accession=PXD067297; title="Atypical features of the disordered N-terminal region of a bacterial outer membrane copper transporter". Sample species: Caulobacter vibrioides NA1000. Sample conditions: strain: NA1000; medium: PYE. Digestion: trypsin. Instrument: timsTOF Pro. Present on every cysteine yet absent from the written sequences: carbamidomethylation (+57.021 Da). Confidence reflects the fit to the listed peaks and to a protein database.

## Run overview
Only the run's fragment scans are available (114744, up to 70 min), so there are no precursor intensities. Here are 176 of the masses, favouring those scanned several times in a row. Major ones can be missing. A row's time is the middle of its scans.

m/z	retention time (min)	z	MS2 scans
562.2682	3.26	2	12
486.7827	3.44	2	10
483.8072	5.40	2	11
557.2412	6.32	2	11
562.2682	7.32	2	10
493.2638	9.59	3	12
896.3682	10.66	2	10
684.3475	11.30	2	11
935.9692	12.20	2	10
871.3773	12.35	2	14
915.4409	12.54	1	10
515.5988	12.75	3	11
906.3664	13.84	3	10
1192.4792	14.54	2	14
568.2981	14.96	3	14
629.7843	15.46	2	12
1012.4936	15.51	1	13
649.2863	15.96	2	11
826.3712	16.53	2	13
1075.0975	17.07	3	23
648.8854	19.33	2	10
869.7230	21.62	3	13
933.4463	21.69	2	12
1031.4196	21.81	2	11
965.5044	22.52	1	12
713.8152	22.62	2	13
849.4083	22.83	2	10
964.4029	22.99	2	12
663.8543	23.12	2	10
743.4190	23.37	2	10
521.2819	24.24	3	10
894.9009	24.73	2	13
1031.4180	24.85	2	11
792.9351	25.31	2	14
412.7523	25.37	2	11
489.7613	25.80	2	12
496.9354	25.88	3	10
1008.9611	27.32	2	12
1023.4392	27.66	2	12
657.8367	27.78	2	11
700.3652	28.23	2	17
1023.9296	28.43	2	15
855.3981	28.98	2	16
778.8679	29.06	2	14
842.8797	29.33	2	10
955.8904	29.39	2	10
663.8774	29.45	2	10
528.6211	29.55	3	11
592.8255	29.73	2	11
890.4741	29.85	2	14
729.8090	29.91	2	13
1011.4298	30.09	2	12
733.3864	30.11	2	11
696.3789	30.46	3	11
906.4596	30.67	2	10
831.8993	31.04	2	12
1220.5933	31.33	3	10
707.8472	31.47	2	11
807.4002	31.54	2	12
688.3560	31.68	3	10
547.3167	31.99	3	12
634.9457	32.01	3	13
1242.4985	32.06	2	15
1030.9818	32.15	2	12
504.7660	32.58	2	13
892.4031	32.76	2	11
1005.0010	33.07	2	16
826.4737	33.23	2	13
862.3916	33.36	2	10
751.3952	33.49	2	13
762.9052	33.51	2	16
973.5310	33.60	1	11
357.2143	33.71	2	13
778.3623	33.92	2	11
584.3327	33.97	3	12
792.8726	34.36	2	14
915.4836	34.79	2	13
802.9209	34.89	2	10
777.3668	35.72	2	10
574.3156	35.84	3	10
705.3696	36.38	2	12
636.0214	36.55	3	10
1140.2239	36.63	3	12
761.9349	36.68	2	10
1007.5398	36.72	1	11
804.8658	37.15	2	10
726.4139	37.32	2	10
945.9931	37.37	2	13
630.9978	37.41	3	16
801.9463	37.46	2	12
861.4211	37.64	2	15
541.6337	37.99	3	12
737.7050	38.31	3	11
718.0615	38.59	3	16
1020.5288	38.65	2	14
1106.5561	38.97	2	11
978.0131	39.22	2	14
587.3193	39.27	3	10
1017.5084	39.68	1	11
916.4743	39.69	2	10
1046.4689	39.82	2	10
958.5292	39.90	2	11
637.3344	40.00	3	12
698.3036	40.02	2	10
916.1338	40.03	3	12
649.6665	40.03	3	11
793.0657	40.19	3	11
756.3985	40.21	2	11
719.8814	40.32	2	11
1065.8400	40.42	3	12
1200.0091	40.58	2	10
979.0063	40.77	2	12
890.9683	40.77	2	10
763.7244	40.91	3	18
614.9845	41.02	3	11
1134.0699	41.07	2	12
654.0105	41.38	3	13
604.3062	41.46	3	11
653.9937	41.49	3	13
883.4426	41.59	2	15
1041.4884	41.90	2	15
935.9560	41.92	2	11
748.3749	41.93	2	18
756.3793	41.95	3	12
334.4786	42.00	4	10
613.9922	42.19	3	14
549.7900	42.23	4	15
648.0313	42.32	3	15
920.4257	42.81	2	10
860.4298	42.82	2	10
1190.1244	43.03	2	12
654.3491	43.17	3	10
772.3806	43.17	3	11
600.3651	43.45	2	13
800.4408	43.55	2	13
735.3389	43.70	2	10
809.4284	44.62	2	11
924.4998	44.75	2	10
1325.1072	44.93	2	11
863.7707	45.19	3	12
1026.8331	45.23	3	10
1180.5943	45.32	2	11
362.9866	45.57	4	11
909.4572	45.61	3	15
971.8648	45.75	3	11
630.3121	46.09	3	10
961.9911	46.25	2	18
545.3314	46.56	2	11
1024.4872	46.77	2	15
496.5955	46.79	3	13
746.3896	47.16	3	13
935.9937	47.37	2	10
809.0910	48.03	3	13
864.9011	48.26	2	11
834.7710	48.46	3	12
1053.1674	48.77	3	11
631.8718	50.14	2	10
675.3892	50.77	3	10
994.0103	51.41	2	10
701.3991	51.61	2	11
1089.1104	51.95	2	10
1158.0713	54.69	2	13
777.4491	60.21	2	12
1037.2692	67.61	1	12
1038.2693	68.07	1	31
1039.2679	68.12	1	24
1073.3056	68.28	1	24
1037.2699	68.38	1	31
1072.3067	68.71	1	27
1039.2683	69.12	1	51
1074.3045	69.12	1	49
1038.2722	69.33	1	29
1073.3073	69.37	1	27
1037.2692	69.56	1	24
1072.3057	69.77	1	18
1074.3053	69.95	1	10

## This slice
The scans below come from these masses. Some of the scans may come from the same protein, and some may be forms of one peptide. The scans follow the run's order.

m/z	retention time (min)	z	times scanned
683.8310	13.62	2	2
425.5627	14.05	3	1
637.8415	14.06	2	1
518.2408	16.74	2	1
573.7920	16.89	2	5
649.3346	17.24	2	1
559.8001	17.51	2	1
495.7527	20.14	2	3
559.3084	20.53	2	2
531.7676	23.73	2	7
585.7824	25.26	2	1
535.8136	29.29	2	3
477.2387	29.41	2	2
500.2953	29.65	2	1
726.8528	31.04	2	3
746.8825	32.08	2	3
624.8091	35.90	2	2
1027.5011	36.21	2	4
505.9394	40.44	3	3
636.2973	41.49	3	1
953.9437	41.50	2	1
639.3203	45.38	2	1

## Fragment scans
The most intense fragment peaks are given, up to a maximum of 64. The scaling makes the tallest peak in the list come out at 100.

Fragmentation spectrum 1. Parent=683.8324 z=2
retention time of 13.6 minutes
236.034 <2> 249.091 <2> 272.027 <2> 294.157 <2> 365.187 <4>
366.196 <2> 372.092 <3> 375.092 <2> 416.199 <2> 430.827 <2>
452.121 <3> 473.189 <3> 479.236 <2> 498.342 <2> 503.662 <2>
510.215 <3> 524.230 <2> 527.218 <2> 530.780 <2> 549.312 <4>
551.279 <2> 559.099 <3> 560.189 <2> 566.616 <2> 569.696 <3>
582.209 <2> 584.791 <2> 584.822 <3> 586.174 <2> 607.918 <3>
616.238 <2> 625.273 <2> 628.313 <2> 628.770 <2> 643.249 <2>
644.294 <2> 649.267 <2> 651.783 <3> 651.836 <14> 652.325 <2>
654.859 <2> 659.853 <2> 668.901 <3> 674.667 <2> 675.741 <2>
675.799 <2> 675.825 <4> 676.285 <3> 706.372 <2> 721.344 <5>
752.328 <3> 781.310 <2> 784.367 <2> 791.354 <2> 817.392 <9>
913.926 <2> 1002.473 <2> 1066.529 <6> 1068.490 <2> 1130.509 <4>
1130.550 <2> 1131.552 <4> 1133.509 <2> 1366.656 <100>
Matched peaks: 294.157 -> b3; 365.187 -> b4; 479.236 -> b6; 651.836 -> prec-CH4SO^2; 817.392 -> y7; 1002.473 -> y10; 1066.529 -> y12-CH4SO; 1130.509 -> y12; 1366.656 -> prec
Match: HVGAGGAPSPM[Oxidation]VDR
Match probability: 90%

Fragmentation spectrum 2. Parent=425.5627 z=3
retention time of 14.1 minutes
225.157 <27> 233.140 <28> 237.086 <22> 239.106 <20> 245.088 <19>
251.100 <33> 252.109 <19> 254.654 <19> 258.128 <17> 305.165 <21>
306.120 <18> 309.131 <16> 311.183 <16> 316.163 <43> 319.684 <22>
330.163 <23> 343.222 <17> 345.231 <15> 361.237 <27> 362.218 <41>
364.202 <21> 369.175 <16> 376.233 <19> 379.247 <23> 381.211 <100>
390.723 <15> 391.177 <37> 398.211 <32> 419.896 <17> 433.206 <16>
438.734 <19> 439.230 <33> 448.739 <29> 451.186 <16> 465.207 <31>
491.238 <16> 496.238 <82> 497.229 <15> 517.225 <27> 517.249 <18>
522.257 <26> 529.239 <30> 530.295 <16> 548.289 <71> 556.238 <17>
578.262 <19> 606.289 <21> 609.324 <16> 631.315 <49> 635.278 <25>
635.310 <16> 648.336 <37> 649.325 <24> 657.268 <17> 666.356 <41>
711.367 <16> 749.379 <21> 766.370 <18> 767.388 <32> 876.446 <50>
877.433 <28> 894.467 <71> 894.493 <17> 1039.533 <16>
Matched peaks: 225.157 -> b2-NH3; 305.165 -> y5^2; 330.163 -> internal TLD; 361.237 -> b3-H2O; 362.218 -> b3-NH3; 379.247 -> b3; 381.211 -> y3; 438.734 -> b8-H2O^2; 496.238 -> y4; 517.249 -> y9^2; 609.324 -> y5; 648.336 -> b6-H2O; 649.325 -> b6-NH3; 666.356 -> b6; 749.379 -> y7-H2O; 767.388 -> y7; 876.446 -> b8-H2O; 877.433 -> b8-NH3; 894.467 -> b8
Match: KLHEGTLDYAK
Match probability: 99%

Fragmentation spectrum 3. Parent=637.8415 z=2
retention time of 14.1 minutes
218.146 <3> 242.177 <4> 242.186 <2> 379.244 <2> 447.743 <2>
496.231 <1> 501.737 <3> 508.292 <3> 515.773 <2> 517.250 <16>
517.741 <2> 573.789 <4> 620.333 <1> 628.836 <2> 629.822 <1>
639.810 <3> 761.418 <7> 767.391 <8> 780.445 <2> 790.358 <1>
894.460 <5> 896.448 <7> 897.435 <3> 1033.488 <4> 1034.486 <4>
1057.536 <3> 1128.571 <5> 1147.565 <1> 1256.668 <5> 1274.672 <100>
The same neutral mass as scan 2, at another charge and at about the same time. Recurring here: that scan's b3, b8, y4, y7 and y9^2.
Matched peaks: 218.146 -> y2; 242.186 -> b2; 379.244 -> b3; 447.743 -> b8^2; 496.231 -> y4; 508.292 -> b4; 517.250 -> y9^2; 573.789 -> y10^2; 628.836 -> prec-H2O^2; 761.418 -> b7-H2O; 767.391 -> y7; 894.460 -> b8; 896.448 -> y8; 1033.488 -> y9; 1034.486 -> y9 iso1; 1057.536 -> b9; 1128.571 -> b10; 1274.672 -> prec
Match: KLHEGTLDYAK
Match probability: 99%

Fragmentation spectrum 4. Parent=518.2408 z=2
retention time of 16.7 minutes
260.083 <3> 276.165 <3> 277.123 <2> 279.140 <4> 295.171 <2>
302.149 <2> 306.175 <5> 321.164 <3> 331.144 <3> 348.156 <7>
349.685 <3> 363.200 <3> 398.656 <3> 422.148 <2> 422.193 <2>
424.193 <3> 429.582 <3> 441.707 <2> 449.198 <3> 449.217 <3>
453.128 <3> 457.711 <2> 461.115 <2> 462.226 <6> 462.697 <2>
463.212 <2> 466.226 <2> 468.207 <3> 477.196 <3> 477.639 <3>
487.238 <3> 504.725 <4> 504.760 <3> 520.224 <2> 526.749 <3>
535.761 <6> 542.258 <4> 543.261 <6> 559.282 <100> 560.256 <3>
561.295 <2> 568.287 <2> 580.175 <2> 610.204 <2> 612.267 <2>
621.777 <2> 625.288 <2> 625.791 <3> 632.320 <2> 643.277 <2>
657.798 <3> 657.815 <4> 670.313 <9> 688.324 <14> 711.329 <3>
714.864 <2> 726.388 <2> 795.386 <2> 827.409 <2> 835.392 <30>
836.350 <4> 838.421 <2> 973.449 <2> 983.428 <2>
Matched peaks: 276.165 -> y2; 348.156 -> b3; 449.198 -> a4; 462.226 -> y4; 477.196 -> b4; 542.258 -> y5-NH3; 559.282 -> y5; 670.313 -> y6-H2O; 688.324 -> y6; 835.392 -> y7
Match: EAFEPGETR
Match probability: 99%

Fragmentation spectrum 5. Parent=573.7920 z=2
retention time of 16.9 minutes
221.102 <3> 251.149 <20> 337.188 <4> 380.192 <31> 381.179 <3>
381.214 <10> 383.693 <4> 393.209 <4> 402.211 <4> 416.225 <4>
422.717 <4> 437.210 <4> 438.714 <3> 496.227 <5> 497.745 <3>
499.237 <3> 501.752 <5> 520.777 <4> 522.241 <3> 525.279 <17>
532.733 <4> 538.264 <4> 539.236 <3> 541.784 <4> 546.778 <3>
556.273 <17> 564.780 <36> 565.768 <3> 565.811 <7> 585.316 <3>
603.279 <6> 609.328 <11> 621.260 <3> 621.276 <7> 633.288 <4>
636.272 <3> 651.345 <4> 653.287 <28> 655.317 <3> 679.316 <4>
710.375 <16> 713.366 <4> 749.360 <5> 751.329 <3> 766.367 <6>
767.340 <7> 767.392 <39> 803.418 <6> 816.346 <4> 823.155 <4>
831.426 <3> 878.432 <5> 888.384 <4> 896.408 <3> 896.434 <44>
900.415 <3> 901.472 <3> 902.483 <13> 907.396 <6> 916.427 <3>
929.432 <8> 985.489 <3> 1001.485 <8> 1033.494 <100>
Compared with scan 2, this peptide measures about 128.10 Da lighter. Recurring here: that scan's y3, y5 and y7. Moved by the same mass: scan 2's b3 to 251.149 (b2 here), b6 to 538.264 (b5 here), b8 to 766.367 (b7 here).
Matched peaks: 251.149 -> b2; 380.192 -> b3; 381.214 -> y3; 383.693 -> b7^2; 437.210 -> b4; 538.264 -> b5; 564.780 -> prec-H2O^2; 609.328 -> y5; 651.345 -> b6; 710.375 -> y6; 766.367 -> b7; 767.392 -> y7; 878.432 -> y8-H2O; 896.434 -> y8; 929.432 -> b8; 1033.494 -> y9
Match: LHEGTLDYAK
Match probability: 99%

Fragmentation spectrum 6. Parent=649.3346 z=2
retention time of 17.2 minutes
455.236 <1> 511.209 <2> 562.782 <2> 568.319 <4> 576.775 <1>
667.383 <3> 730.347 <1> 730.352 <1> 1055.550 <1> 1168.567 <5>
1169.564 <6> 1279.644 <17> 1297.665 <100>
Matched peaks: 455.236 -> y4; 568.319 -> y5; 576.775 -> y11-NH3^2; 667.383 -> y6; 730.352 -> b7; 1169.564 -> y11; 1297.665 -> prec
Match: KDGSGWVLNGHK
Match probability: 90%

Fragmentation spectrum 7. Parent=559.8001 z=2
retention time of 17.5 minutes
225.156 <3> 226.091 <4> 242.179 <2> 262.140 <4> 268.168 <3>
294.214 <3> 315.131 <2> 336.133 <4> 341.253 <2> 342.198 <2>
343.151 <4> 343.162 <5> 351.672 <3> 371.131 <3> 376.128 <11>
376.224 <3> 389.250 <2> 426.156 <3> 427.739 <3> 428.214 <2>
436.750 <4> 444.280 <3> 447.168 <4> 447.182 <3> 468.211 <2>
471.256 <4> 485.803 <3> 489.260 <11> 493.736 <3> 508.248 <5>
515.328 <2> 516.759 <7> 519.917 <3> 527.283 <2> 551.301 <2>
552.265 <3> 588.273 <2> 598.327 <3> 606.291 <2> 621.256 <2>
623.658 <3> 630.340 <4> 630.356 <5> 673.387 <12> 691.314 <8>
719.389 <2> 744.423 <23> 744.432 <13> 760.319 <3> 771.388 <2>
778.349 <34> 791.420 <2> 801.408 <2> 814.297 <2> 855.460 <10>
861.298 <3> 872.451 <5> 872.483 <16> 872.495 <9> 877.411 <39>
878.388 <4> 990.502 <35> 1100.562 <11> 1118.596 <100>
Matched peaks: 225.156 -> b2-NH3; 341.253 -> b3; 489.260 -> y4; 515.328 -> b5; 630.340 -> b6; 691.314 -> y6; 778.349 -> y7; 877.411 -> y8; 990.502 -> y9; 1118.596 -> prec
Match: KIVSSDAGWR
Match probability: 99%
Probably mixed in: SCQALANEVK/2 at m/z 560.28, with 376.128 -> b3; 447.168 -> b4; 673.387 -> y6; 744.423 -> y7; 872.483 -> y8

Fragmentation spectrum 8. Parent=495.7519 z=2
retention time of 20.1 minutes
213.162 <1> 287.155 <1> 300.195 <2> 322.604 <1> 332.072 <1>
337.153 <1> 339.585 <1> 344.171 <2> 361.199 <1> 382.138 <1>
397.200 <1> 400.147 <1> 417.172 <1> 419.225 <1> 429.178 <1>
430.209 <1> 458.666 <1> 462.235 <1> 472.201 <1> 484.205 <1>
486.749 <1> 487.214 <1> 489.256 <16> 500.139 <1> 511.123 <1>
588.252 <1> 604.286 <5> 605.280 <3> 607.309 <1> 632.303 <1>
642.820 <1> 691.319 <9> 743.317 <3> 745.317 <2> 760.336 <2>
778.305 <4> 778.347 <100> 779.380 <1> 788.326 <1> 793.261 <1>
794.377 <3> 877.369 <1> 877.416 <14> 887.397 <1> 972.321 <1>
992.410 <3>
Relative to scan 7, this peptide measures about 128.10 Da lighter. Recurring here: that scan's y4, y6, y7 and y8. Moved by the same mass: that scan's b3 to 213.162 (b2 here).
Matched peaks: 213.162 -> b2; 300.195 -> b3; 337.153 -> y6-H2O^2; 344.171 -> y2-NH3; 361.199 -> y2; 430.209 -> y8-H2O^2; 486.749 -> prec-H2O^2; 489.256 -> y4; 604.286 -> y5; 691.319 -> y6; 760.336 -> y7-H2O; 778.347 -> y7; 877.416 -> y8
Match: IVSSDAGWR
Match probability: 99%

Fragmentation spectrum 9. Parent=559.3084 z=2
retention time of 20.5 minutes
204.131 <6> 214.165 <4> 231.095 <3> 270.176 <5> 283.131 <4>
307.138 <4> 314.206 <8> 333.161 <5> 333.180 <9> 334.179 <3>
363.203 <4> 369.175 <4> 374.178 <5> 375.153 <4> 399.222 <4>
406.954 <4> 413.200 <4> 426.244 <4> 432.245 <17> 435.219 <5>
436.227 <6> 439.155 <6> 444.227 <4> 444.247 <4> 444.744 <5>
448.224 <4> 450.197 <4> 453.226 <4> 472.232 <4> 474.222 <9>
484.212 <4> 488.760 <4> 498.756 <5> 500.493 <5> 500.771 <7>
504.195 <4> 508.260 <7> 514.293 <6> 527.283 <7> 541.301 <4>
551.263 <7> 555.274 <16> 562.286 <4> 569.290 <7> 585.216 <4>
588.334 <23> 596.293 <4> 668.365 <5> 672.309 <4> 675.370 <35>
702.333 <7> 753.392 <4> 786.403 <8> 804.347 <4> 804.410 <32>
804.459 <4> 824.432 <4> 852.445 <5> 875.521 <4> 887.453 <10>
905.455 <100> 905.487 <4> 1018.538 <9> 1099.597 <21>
Matched peaks: 204.131 -> y2; 231.095 -> internal TE; 314.206 -> b3; 333.180 -> y3; 375.153 -> internal TESG; 432.245 -> y4; 444.227 -> y9-H2O^2; 453.226 -> y9^2; 500.771 -> y10-H2O^2; 514.293 -> y5-NH3; 569.290 -> b6-H2O; 588.334 -> y6; 668.365 -> b7-H2O; 675.370 -> y7; 786.403 -> y8-H2O; 804.410 -> y8; 887.453 -> y9-H2O; 905.455 -> y9; 1018.538 -> y10
Match: VLTESGVVEGK
Match probability: 99%

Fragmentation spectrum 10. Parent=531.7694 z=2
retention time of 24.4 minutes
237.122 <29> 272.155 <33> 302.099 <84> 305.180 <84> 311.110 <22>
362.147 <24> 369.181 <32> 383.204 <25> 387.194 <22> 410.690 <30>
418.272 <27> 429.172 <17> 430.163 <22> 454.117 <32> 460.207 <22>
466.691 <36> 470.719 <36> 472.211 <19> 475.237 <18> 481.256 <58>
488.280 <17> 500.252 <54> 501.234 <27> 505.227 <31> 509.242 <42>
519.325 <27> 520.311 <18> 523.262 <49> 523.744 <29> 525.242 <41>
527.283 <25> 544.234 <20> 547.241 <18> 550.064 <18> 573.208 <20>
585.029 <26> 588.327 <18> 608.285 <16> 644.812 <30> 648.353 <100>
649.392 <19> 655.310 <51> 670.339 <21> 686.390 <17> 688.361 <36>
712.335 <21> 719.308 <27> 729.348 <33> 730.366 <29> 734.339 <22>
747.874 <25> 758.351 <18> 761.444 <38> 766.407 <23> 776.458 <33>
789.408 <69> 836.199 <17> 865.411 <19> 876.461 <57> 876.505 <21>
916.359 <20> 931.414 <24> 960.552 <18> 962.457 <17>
Matched peaks: 302.099 -> b3; 305.180 -> y3; 418.272 -> y4; 523.262 -> prec-NH3^2; 544.234 -> b5; 648.353 -> y6; 758.351 -> b7; 761.444 -> y7; 876.461 -> y8
Match: GEDLETITGK
Match probability: 99%

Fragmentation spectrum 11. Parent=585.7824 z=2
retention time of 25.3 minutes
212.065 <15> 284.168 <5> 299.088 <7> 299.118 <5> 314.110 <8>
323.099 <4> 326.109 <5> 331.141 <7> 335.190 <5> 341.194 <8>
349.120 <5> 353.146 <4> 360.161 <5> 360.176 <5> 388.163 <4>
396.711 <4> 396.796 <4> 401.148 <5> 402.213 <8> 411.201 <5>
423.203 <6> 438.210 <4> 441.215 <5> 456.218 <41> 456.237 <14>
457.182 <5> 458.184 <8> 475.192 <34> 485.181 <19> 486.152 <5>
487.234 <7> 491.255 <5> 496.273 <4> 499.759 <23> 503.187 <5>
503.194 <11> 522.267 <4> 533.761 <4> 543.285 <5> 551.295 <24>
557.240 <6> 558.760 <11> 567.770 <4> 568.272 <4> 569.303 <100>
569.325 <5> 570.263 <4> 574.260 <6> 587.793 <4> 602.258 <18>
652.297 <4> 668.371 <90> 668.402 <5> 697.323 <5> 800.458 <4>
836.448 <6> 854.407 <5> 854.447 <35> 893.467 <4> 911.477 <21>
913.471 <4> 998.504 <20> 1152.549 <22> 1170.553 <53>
Matched peaks: 284.168 -> y2; 331.141 -> internal SGW; 341.194 -> y3; 388.163 -> internal GSGW; 438.210 -> y4-H2O; 456.218 -> y4; 456.237 -> y8^2; 475.192 -> a5; 485.181 -> b5-H2O; 499.759 -> y9^2; 503.187 -> b5; 569.303 -> y5; 574.260 -> a6; 602.258 -> b6; 668.371 -> y6; 697.323 -> b7-H2O; 854.447 -> y7; 911.477 -> y8; 998.504 -> y9; 1170.553 -> prec
Match: DGSGWVLN[Deamidated]GHK
Match probability: 99%

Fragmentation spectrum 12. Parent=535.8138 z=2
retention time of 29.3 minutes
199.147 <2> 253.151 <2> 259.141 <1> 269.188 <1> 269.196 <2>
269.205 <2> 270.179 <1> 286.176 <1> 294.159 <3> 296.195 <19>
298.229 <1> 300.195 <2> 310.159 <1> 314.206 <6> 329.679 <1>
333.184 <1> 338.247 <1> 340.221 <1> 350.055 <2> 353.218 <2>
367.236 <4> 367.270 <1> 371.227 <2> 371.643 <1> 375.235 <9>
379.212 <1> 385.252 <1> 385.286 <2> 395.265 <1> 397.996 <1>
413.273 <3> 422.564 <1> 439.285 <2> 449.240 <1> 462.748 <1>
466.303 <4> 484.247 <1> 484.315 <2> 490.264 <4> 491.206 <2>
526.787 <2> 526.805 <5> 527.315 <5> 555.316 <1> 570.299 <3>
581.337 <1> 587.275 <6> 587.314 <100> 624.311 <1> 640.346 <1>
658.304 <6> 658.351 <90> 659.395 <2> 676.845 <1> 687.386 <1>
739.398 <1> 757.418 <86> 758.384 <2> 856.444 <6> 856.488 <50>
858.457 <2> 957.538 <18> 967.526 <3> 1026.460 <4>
Matched peaks: 259.141 -> y2-NH3; 270.179 -> internal VVA; 294.159 -> y5^2; 296.195 -> b3-H2O; 314.206 -> b3; 329.679 -> y6^2; 371.227 -> internal TVVA; 375.235 -> y3; 379.212 -> y7^2; 395.265 -> b4-H2O; 413.273 -> b4; 466.303 -> b5-H2O; 484.315 -> b5; 490.264 -> y4; 526.805 -> prec-H2O^2; 587.314 -> y5; 640.346 -> y6-H2O; 658.351 -> y6; 739.398 -> y7-H2O; 757.418 -> y7; 856.488 -> y8; 957.538 -> y9
Match: ITVVAPDVTR
Match probability: 99%

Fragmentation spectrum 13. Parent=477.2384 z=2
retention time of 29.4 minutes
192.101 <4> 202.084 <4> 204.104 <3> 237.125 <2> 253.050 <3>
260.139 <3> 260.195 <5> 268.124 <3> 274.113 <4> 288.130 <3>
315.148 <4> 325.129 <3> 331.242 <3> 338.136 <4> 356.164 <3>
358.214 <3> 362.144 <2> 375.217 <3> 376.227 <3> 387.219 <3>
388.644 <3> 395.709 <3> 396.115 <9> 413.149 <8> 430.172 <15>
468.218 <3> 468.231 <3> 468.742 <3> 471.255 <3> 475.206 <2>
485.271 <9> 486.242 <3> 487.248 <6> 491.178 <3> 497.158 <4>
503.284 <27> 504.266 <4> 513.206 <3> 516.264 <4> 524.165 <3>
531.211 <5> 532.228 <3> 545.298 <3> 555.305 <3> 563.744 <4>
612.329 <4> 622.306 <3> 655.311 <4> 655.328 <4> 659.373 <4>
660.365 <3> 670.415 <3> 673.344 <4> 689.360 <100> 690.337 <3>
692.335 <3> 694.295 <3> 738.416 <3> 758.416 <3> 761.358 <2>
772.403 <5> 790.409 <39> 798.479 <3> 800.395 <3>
Matched peaks: 237.125 -> a2; 260.195 -> y2; 375.217 -> y3; 395.709 -> y6^2; 430.172 -> internal WQD; 468.231 -> prec-H2O^2; 485.271 -> y4-H2O; 503.284 -> y4; 689.360 -> y5; 694.295 -> b5; 772.403 -> y6-H2O; 790.409 -> y6
Match: YTWQDLK
Match probability: 99%

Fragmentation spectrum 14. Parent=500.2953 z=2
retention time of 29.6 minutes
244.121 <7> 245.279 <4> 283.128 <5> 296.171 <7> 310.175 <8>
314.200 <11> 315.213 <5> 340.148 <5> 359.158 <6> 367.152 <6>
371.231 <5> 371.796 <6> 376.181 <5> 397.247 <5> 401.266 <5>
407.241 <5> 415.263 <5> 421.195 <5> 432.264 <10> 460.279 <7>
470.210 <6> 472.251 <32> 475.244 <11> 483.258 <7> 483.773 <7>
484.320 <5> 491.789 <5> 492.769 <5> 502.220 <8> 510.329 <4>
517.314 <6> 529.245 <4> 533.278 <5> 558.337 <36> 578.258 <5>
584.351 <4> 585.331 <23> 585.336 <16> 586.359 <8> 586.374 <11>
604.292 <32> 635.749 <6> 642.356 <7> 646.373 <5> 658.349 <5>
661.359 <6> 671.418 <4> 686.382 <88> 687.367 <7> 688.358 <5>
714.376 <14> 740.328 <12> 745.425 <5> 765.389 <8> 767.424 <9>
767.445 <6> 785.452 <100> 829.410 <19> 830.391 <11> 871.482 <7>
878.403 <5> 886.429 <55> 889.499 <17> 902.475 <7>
Matched peaks: 397.247 -> b4-H2O; 472.251 -> y4; 510.329 -> b5-H2O; 585.336 -> y5; 686.382 -> y6; 767.445 -> y7-H2O; 785.452 -> y7
Match: TLVTLAPER
Match probability: 99%

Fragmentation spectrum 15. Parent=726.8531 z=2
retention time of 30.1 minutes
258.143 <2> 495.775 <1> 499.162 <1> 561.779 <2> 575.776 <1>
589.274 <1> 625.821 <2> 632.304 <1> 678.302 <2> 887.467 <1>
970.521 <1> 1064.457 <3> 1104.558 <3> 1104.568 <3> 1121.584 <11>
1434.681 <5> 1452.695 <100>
Matched peaks: 258.143 -> y2-H2O; 589.274 -> b10^2; 625.821 -> y10^2; 970.521 -> y8-H2O; 1064.457 -> b9; 1452.695 -> prec
Match: SDFDSLRDQIEK
Match probability: 90%

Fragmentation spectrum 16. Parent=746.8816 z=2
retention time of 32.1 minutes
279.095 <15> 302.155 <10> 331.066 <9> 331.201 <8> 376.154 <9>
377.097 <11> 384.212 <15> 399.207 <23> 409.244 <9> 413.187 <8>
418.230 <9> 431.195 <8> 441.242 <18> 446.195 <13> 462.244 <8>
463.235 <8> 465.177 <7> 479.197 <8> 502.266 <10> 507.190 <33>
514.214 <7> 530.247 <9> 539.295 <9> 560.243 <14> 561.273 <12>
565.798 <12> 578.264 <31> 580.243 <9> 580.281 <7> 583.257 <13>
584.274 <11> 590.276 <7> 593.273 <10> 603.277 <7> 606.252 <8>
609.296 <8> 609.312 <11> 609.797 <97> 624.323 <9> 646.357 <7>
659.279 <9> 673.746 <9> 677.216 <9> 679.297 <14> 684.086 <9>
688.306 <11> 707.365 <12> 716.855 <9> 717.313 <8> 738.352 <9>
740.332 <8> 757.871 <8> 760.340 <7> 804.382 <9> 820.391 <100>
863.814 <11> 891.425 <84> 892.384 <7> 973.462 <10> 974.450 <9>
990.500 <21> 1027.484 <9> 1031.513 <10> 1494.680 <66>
Matched peaks: nothing assigned
Match: no peptide assigned

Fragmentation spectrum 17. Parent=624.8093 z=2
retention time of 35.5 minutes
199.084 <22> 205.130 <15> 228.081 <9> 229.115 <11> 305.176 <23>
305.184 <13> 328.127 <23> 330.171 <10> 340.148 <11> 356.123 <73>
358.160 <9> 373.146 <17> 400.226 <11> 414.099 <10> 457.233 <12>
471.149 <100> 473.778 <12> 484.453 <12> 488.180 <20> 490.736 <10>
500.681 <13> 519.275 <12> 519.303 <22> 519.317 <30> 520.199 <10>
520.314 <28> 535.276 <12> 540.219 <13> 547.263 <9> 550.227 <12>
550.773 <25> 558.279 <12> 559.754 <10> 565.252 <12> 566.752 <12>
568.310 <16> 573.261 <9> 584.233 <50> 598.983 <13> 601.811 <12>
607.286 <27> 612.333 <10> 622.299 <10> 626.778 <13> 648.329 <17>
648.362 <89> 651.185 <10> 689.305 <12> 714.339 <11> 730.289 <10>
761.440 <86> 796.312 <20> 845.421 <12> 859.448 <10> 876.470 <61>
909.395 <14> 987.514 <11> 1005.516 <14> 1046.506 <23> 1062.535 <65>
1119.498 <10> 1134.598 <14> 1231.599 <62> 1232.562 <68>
Compared with scan 10, this peptide measures about 186.08 Da heavier. Recurring here: scan 10's y3, y6, y7 and y8. Moved by the same mass: scan 10's b3 to 488.180 (b4 here).
Matched peaks: 305.184 -> y3; 358.160 -> internal EDL; 373.146 -> b3; 488.180 -> b4; 519.317 -> y5; 648.362 -> y6; 761.440 -> y7; 859.448 -> y8-NH3; 876.470 -> y8; 987.514 -> y9-H2O; 1005.516 -> y9; 1062.535 -> y10
Match: WGEDLETITGK
Match probability: 99%

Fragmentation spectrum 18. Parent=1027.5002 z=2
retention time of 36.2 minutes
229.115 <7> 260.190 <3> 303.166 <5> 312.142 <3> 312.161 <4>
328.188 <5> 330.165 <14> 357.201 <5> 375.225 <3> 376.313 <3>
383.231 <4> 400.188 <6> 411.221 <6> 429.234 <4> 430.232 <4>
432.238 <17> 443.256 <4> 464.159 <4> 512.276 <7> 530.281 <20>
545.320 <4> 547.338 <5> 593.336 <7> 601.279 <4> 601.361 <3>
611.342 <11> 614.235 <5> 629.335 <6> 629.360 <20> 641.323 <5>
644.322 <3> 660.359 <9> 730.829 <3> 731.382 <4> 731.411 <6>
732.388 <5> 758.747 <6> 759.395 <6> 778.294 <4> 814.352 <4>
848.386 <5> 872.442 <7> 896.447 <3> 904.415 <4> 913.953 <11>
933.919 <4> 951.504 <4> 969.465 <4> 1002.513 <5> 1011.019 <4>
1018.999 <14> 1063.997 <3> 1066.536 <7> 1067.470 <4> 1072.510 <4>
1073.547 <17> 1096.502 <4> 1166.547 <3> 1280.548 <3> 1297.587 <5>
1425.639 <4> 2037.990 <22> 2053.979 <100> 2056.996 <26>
Matched peaks: 229.115 -> b2; 312.161 -> b3-H2O; 330.165 -> b3; 375.225 -> y3; 411.221 -> b4-H2O; 429.234 -> b4; 432.238 -> y4; 512.276 -> b5-H2O; 530.281 -> b5; 545.320 -> y5; 611.342 -> b6-H2O; 629.360 -> b6; 660.359 -> y6; 731.382 -> y7; 872.442 -> b8; 969.465 -> y19-NH3^2; 1018.999 -> prec-NH3^2; 1425.639 -> y14; 2053.979 -> prec
Match: VETVTVENSGSGYADLGDLK
Match probability: 99%

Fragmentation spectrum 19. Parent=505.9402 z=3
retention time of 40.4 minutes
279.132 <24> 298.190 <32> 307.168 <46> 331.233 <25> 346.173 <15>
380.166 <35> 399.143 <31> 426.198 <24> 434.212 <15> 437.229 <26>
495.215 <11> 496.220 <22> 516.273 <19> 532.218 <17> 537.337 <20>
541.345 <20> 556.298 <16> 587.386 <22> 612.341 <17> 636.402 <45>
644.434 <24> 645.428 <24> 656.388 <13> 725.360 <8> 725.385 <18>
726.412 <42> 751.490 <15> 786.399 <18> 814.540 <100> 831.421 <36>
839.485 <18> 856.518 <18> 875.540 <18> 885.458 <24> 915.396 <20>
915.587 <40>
Matched peaks: nothing assigned
Match: no peptide assigned

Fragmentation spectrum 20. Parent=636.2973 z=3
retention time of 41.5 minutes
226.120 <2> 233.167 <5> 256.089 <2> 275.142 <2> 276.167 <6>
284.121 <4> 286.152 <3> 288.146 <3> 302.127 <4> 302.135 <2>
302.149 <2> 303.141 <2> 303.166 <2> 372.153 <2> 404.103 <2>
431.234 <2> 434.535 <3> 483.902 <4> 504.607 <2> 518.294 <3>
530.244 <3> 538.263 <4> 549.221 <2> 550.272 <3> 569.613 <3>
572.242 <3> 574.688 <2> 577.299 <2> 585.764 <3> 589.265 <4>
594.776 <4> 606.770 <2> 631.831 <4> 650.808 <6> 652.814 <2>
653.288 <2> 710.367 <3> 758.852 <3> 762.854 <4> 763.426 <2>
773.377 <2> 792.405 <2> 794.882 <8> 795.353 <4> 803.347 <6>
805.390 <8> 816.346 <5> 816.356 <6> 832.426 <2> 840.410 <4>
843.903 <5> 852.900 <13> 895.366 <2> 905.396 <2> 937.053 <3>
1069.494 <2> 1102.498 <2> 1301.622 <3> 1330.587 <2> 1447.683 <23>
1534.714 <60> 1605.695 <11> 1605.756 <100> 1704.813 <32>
Matched peaks: 276.167 -> y2; 284.121 -> b3-H2O; 302.135 -> b3; 530.244 -> y8^2; 538.263 -> y4; 585.764 -> y9-NH3^2; 589.265 -> b6-H2O; 650.808 -> y10^2; 653.288 -> y5; 758.852 -> b13^2; 816.356 -> y6; 843.903 -> y14-H2O^2; 1447.683 -> y11; 1534.714 -> y12; 1605.756 -> y13; 1704.813 -> y14
Match: DSVASFLQDKYDFDTR
Match probability: 99%

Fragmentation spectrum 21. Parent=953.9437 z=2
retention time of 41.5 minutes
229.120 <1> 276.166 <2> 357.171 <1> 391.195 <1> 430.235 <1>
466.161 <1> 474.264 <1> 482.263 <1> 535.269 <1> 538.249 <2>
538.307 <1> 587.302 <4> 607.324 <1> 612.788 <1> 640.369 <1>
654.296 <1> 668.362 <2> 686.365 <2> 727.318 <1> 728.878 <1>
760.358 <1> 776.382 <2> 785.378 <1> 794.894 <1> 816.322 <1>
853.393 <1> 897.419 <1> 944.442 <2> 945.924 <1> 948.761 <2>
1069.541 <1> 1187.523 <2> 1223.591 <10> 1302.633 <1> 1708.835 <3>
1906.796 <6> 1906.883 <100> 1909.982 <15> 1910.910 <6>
Matched peaks: 276.166 -> y2; 391.195 -> y3; 944.442 -> y7; 1187.523 -> y9; 1906.883 -> prec
Match: DSVASFLQDKYDFDTR
Match probability: 90%

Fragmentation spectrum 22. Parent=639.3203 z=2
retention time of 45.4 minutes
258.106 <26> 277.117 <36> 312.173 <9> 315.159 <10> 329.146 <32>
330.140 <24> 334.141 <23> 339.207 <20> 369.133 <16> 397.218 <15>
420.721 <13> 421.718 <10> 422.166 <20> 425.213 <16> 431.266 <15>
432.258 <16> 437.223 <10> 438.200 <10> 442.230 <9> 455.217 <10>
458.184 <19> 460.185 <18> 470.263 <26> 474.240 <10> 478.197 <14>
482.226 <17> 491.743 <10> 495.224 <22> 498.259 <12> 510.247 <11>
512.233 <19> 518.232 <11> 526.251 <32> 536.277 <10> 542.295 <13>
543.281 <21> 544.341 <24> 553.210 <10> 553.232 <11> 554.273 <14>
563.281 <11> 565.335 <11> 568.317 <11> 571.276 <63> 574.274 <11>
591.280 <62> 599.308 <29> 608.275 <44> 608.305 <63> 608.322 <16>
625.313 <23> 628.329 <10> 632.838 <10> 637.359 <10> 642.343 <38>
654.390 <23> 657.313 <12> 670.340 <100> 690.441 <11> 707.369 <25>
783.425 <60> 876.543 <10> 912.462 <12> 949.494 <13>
Matched peaks: nothing assigned
Match: no confident match

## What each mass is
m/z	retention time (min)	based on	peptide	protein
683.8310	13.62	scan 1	HVGAGGAPSPM[Oxidation]VDR	Pectin lyase-related protein (A0A0H3CDA9)
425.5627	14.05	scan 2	KLHEGTLDYAK	Acyl-CoA dehydrogenase, short-chain specific (A0A0H3C7X5)
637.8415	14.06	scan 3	KLHEGTLDYAK	Acyl-CoA dehydrogenase, short-chain specific (A0A0H3C7X5)
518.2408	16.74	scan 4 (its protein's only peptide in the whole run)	EAFEPGETR	Amino acid efflux permease (A0A0H3C6Z1) (rests on one peptide)
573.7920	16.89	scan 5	LHEGTLDYAK	Acyl-CoA dehydrogenase, short-chain specific (A0A0H3C7X5)
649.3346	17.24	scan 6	KDGSGWVLNGHK	Acyl-CoA dehydrogenase, short-chain specific (A0A0H3C7X5)
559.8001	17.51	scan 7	KIVSSDAGWR	Acyl-CoA dehydrogenase, short-chain specific (A0A0H3C7X5)
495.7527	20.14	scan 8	IVSSDAGWR	Acyl-CoA dehydrogenase, short-chain specific (A0A0H3C7X5)
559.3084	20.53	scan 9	VLTESGVVEGK	N-acetylglucosamine-6-phosphate deacetylase (A0A0H3C4P8)
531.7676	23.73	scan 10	GEDLETITGK	ubiX
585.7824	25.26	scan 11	DGSGWVLN[Deamidated]GHK	Acyl-CoA dehydrogenase, short-chain specific (A0A0H3C7X5)
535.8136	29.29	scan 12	ITVVAPDVTR	Pectin lyase-related protein (A0A0H3CDA9)
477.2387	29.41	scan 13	YTWQDLK	Acyl-CoA dehydrogenase, short-chain specific (A0A0H3C7X5)
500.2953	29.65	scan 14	TLVTLAPER	N-acetylglucosamine-6-phosphate deacetylase (A0A0H3C4P8)
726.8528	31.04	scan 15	SDFDSLRDQIEK	fljK
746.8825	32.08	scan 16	unassigned	-
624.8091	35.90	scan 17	WGEDLETITGK	ubiX
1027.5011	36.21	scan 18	VETVTVENSGSGYADLGDLK	Pectin lyase-related protein (A0A0H3CDA9)
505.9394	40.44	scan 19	unassigned	-
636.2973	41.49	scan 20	DSVASFLQDKYDFDTR	Acyl-CoA dehydrogenase, short-chain specific (A0A0H3C7X5)
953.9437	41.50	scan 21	DSVASFLQDKYDFDTR	Acyl-CoA dehydrogenase, short-chain specific (A0A0H3C7X5)
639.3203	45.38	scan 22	unassigned	-

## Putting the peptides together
- Scans 1, 12 and 18: 3 peptides of Pectin lyase-related protein (CCNA_03521, A0A0H3CDA9). These scans cover residues 69-82, 160-169 and 204-223 of its 278 residues.
- Scans 2, 3, 5, 6, 7, 8, 11, 13, 20 and 21: 8 peptides of Acyl-CoA dehydrogenase, short-chain specific (CCNA_01369, A0A0H3C7X5). These scans cover residues 14-29, 31-40, 132-138, 143-154 and 252-262 of its 379 residues.
- Scans 9 and 14: 2 peptides of N-acetylglucosamine-6-phosphate deacetylase (CCNA_00452, A0A0H3C4P8). These scans cover residues 10-20 and 165-173 of its 378 residues.
- Scans 10 and 17: 2 peptides of Flavin prenyltransferase UbiX (ubiX, A0A0H3CD02). These scans cover residues 192-202 of its 205 residues.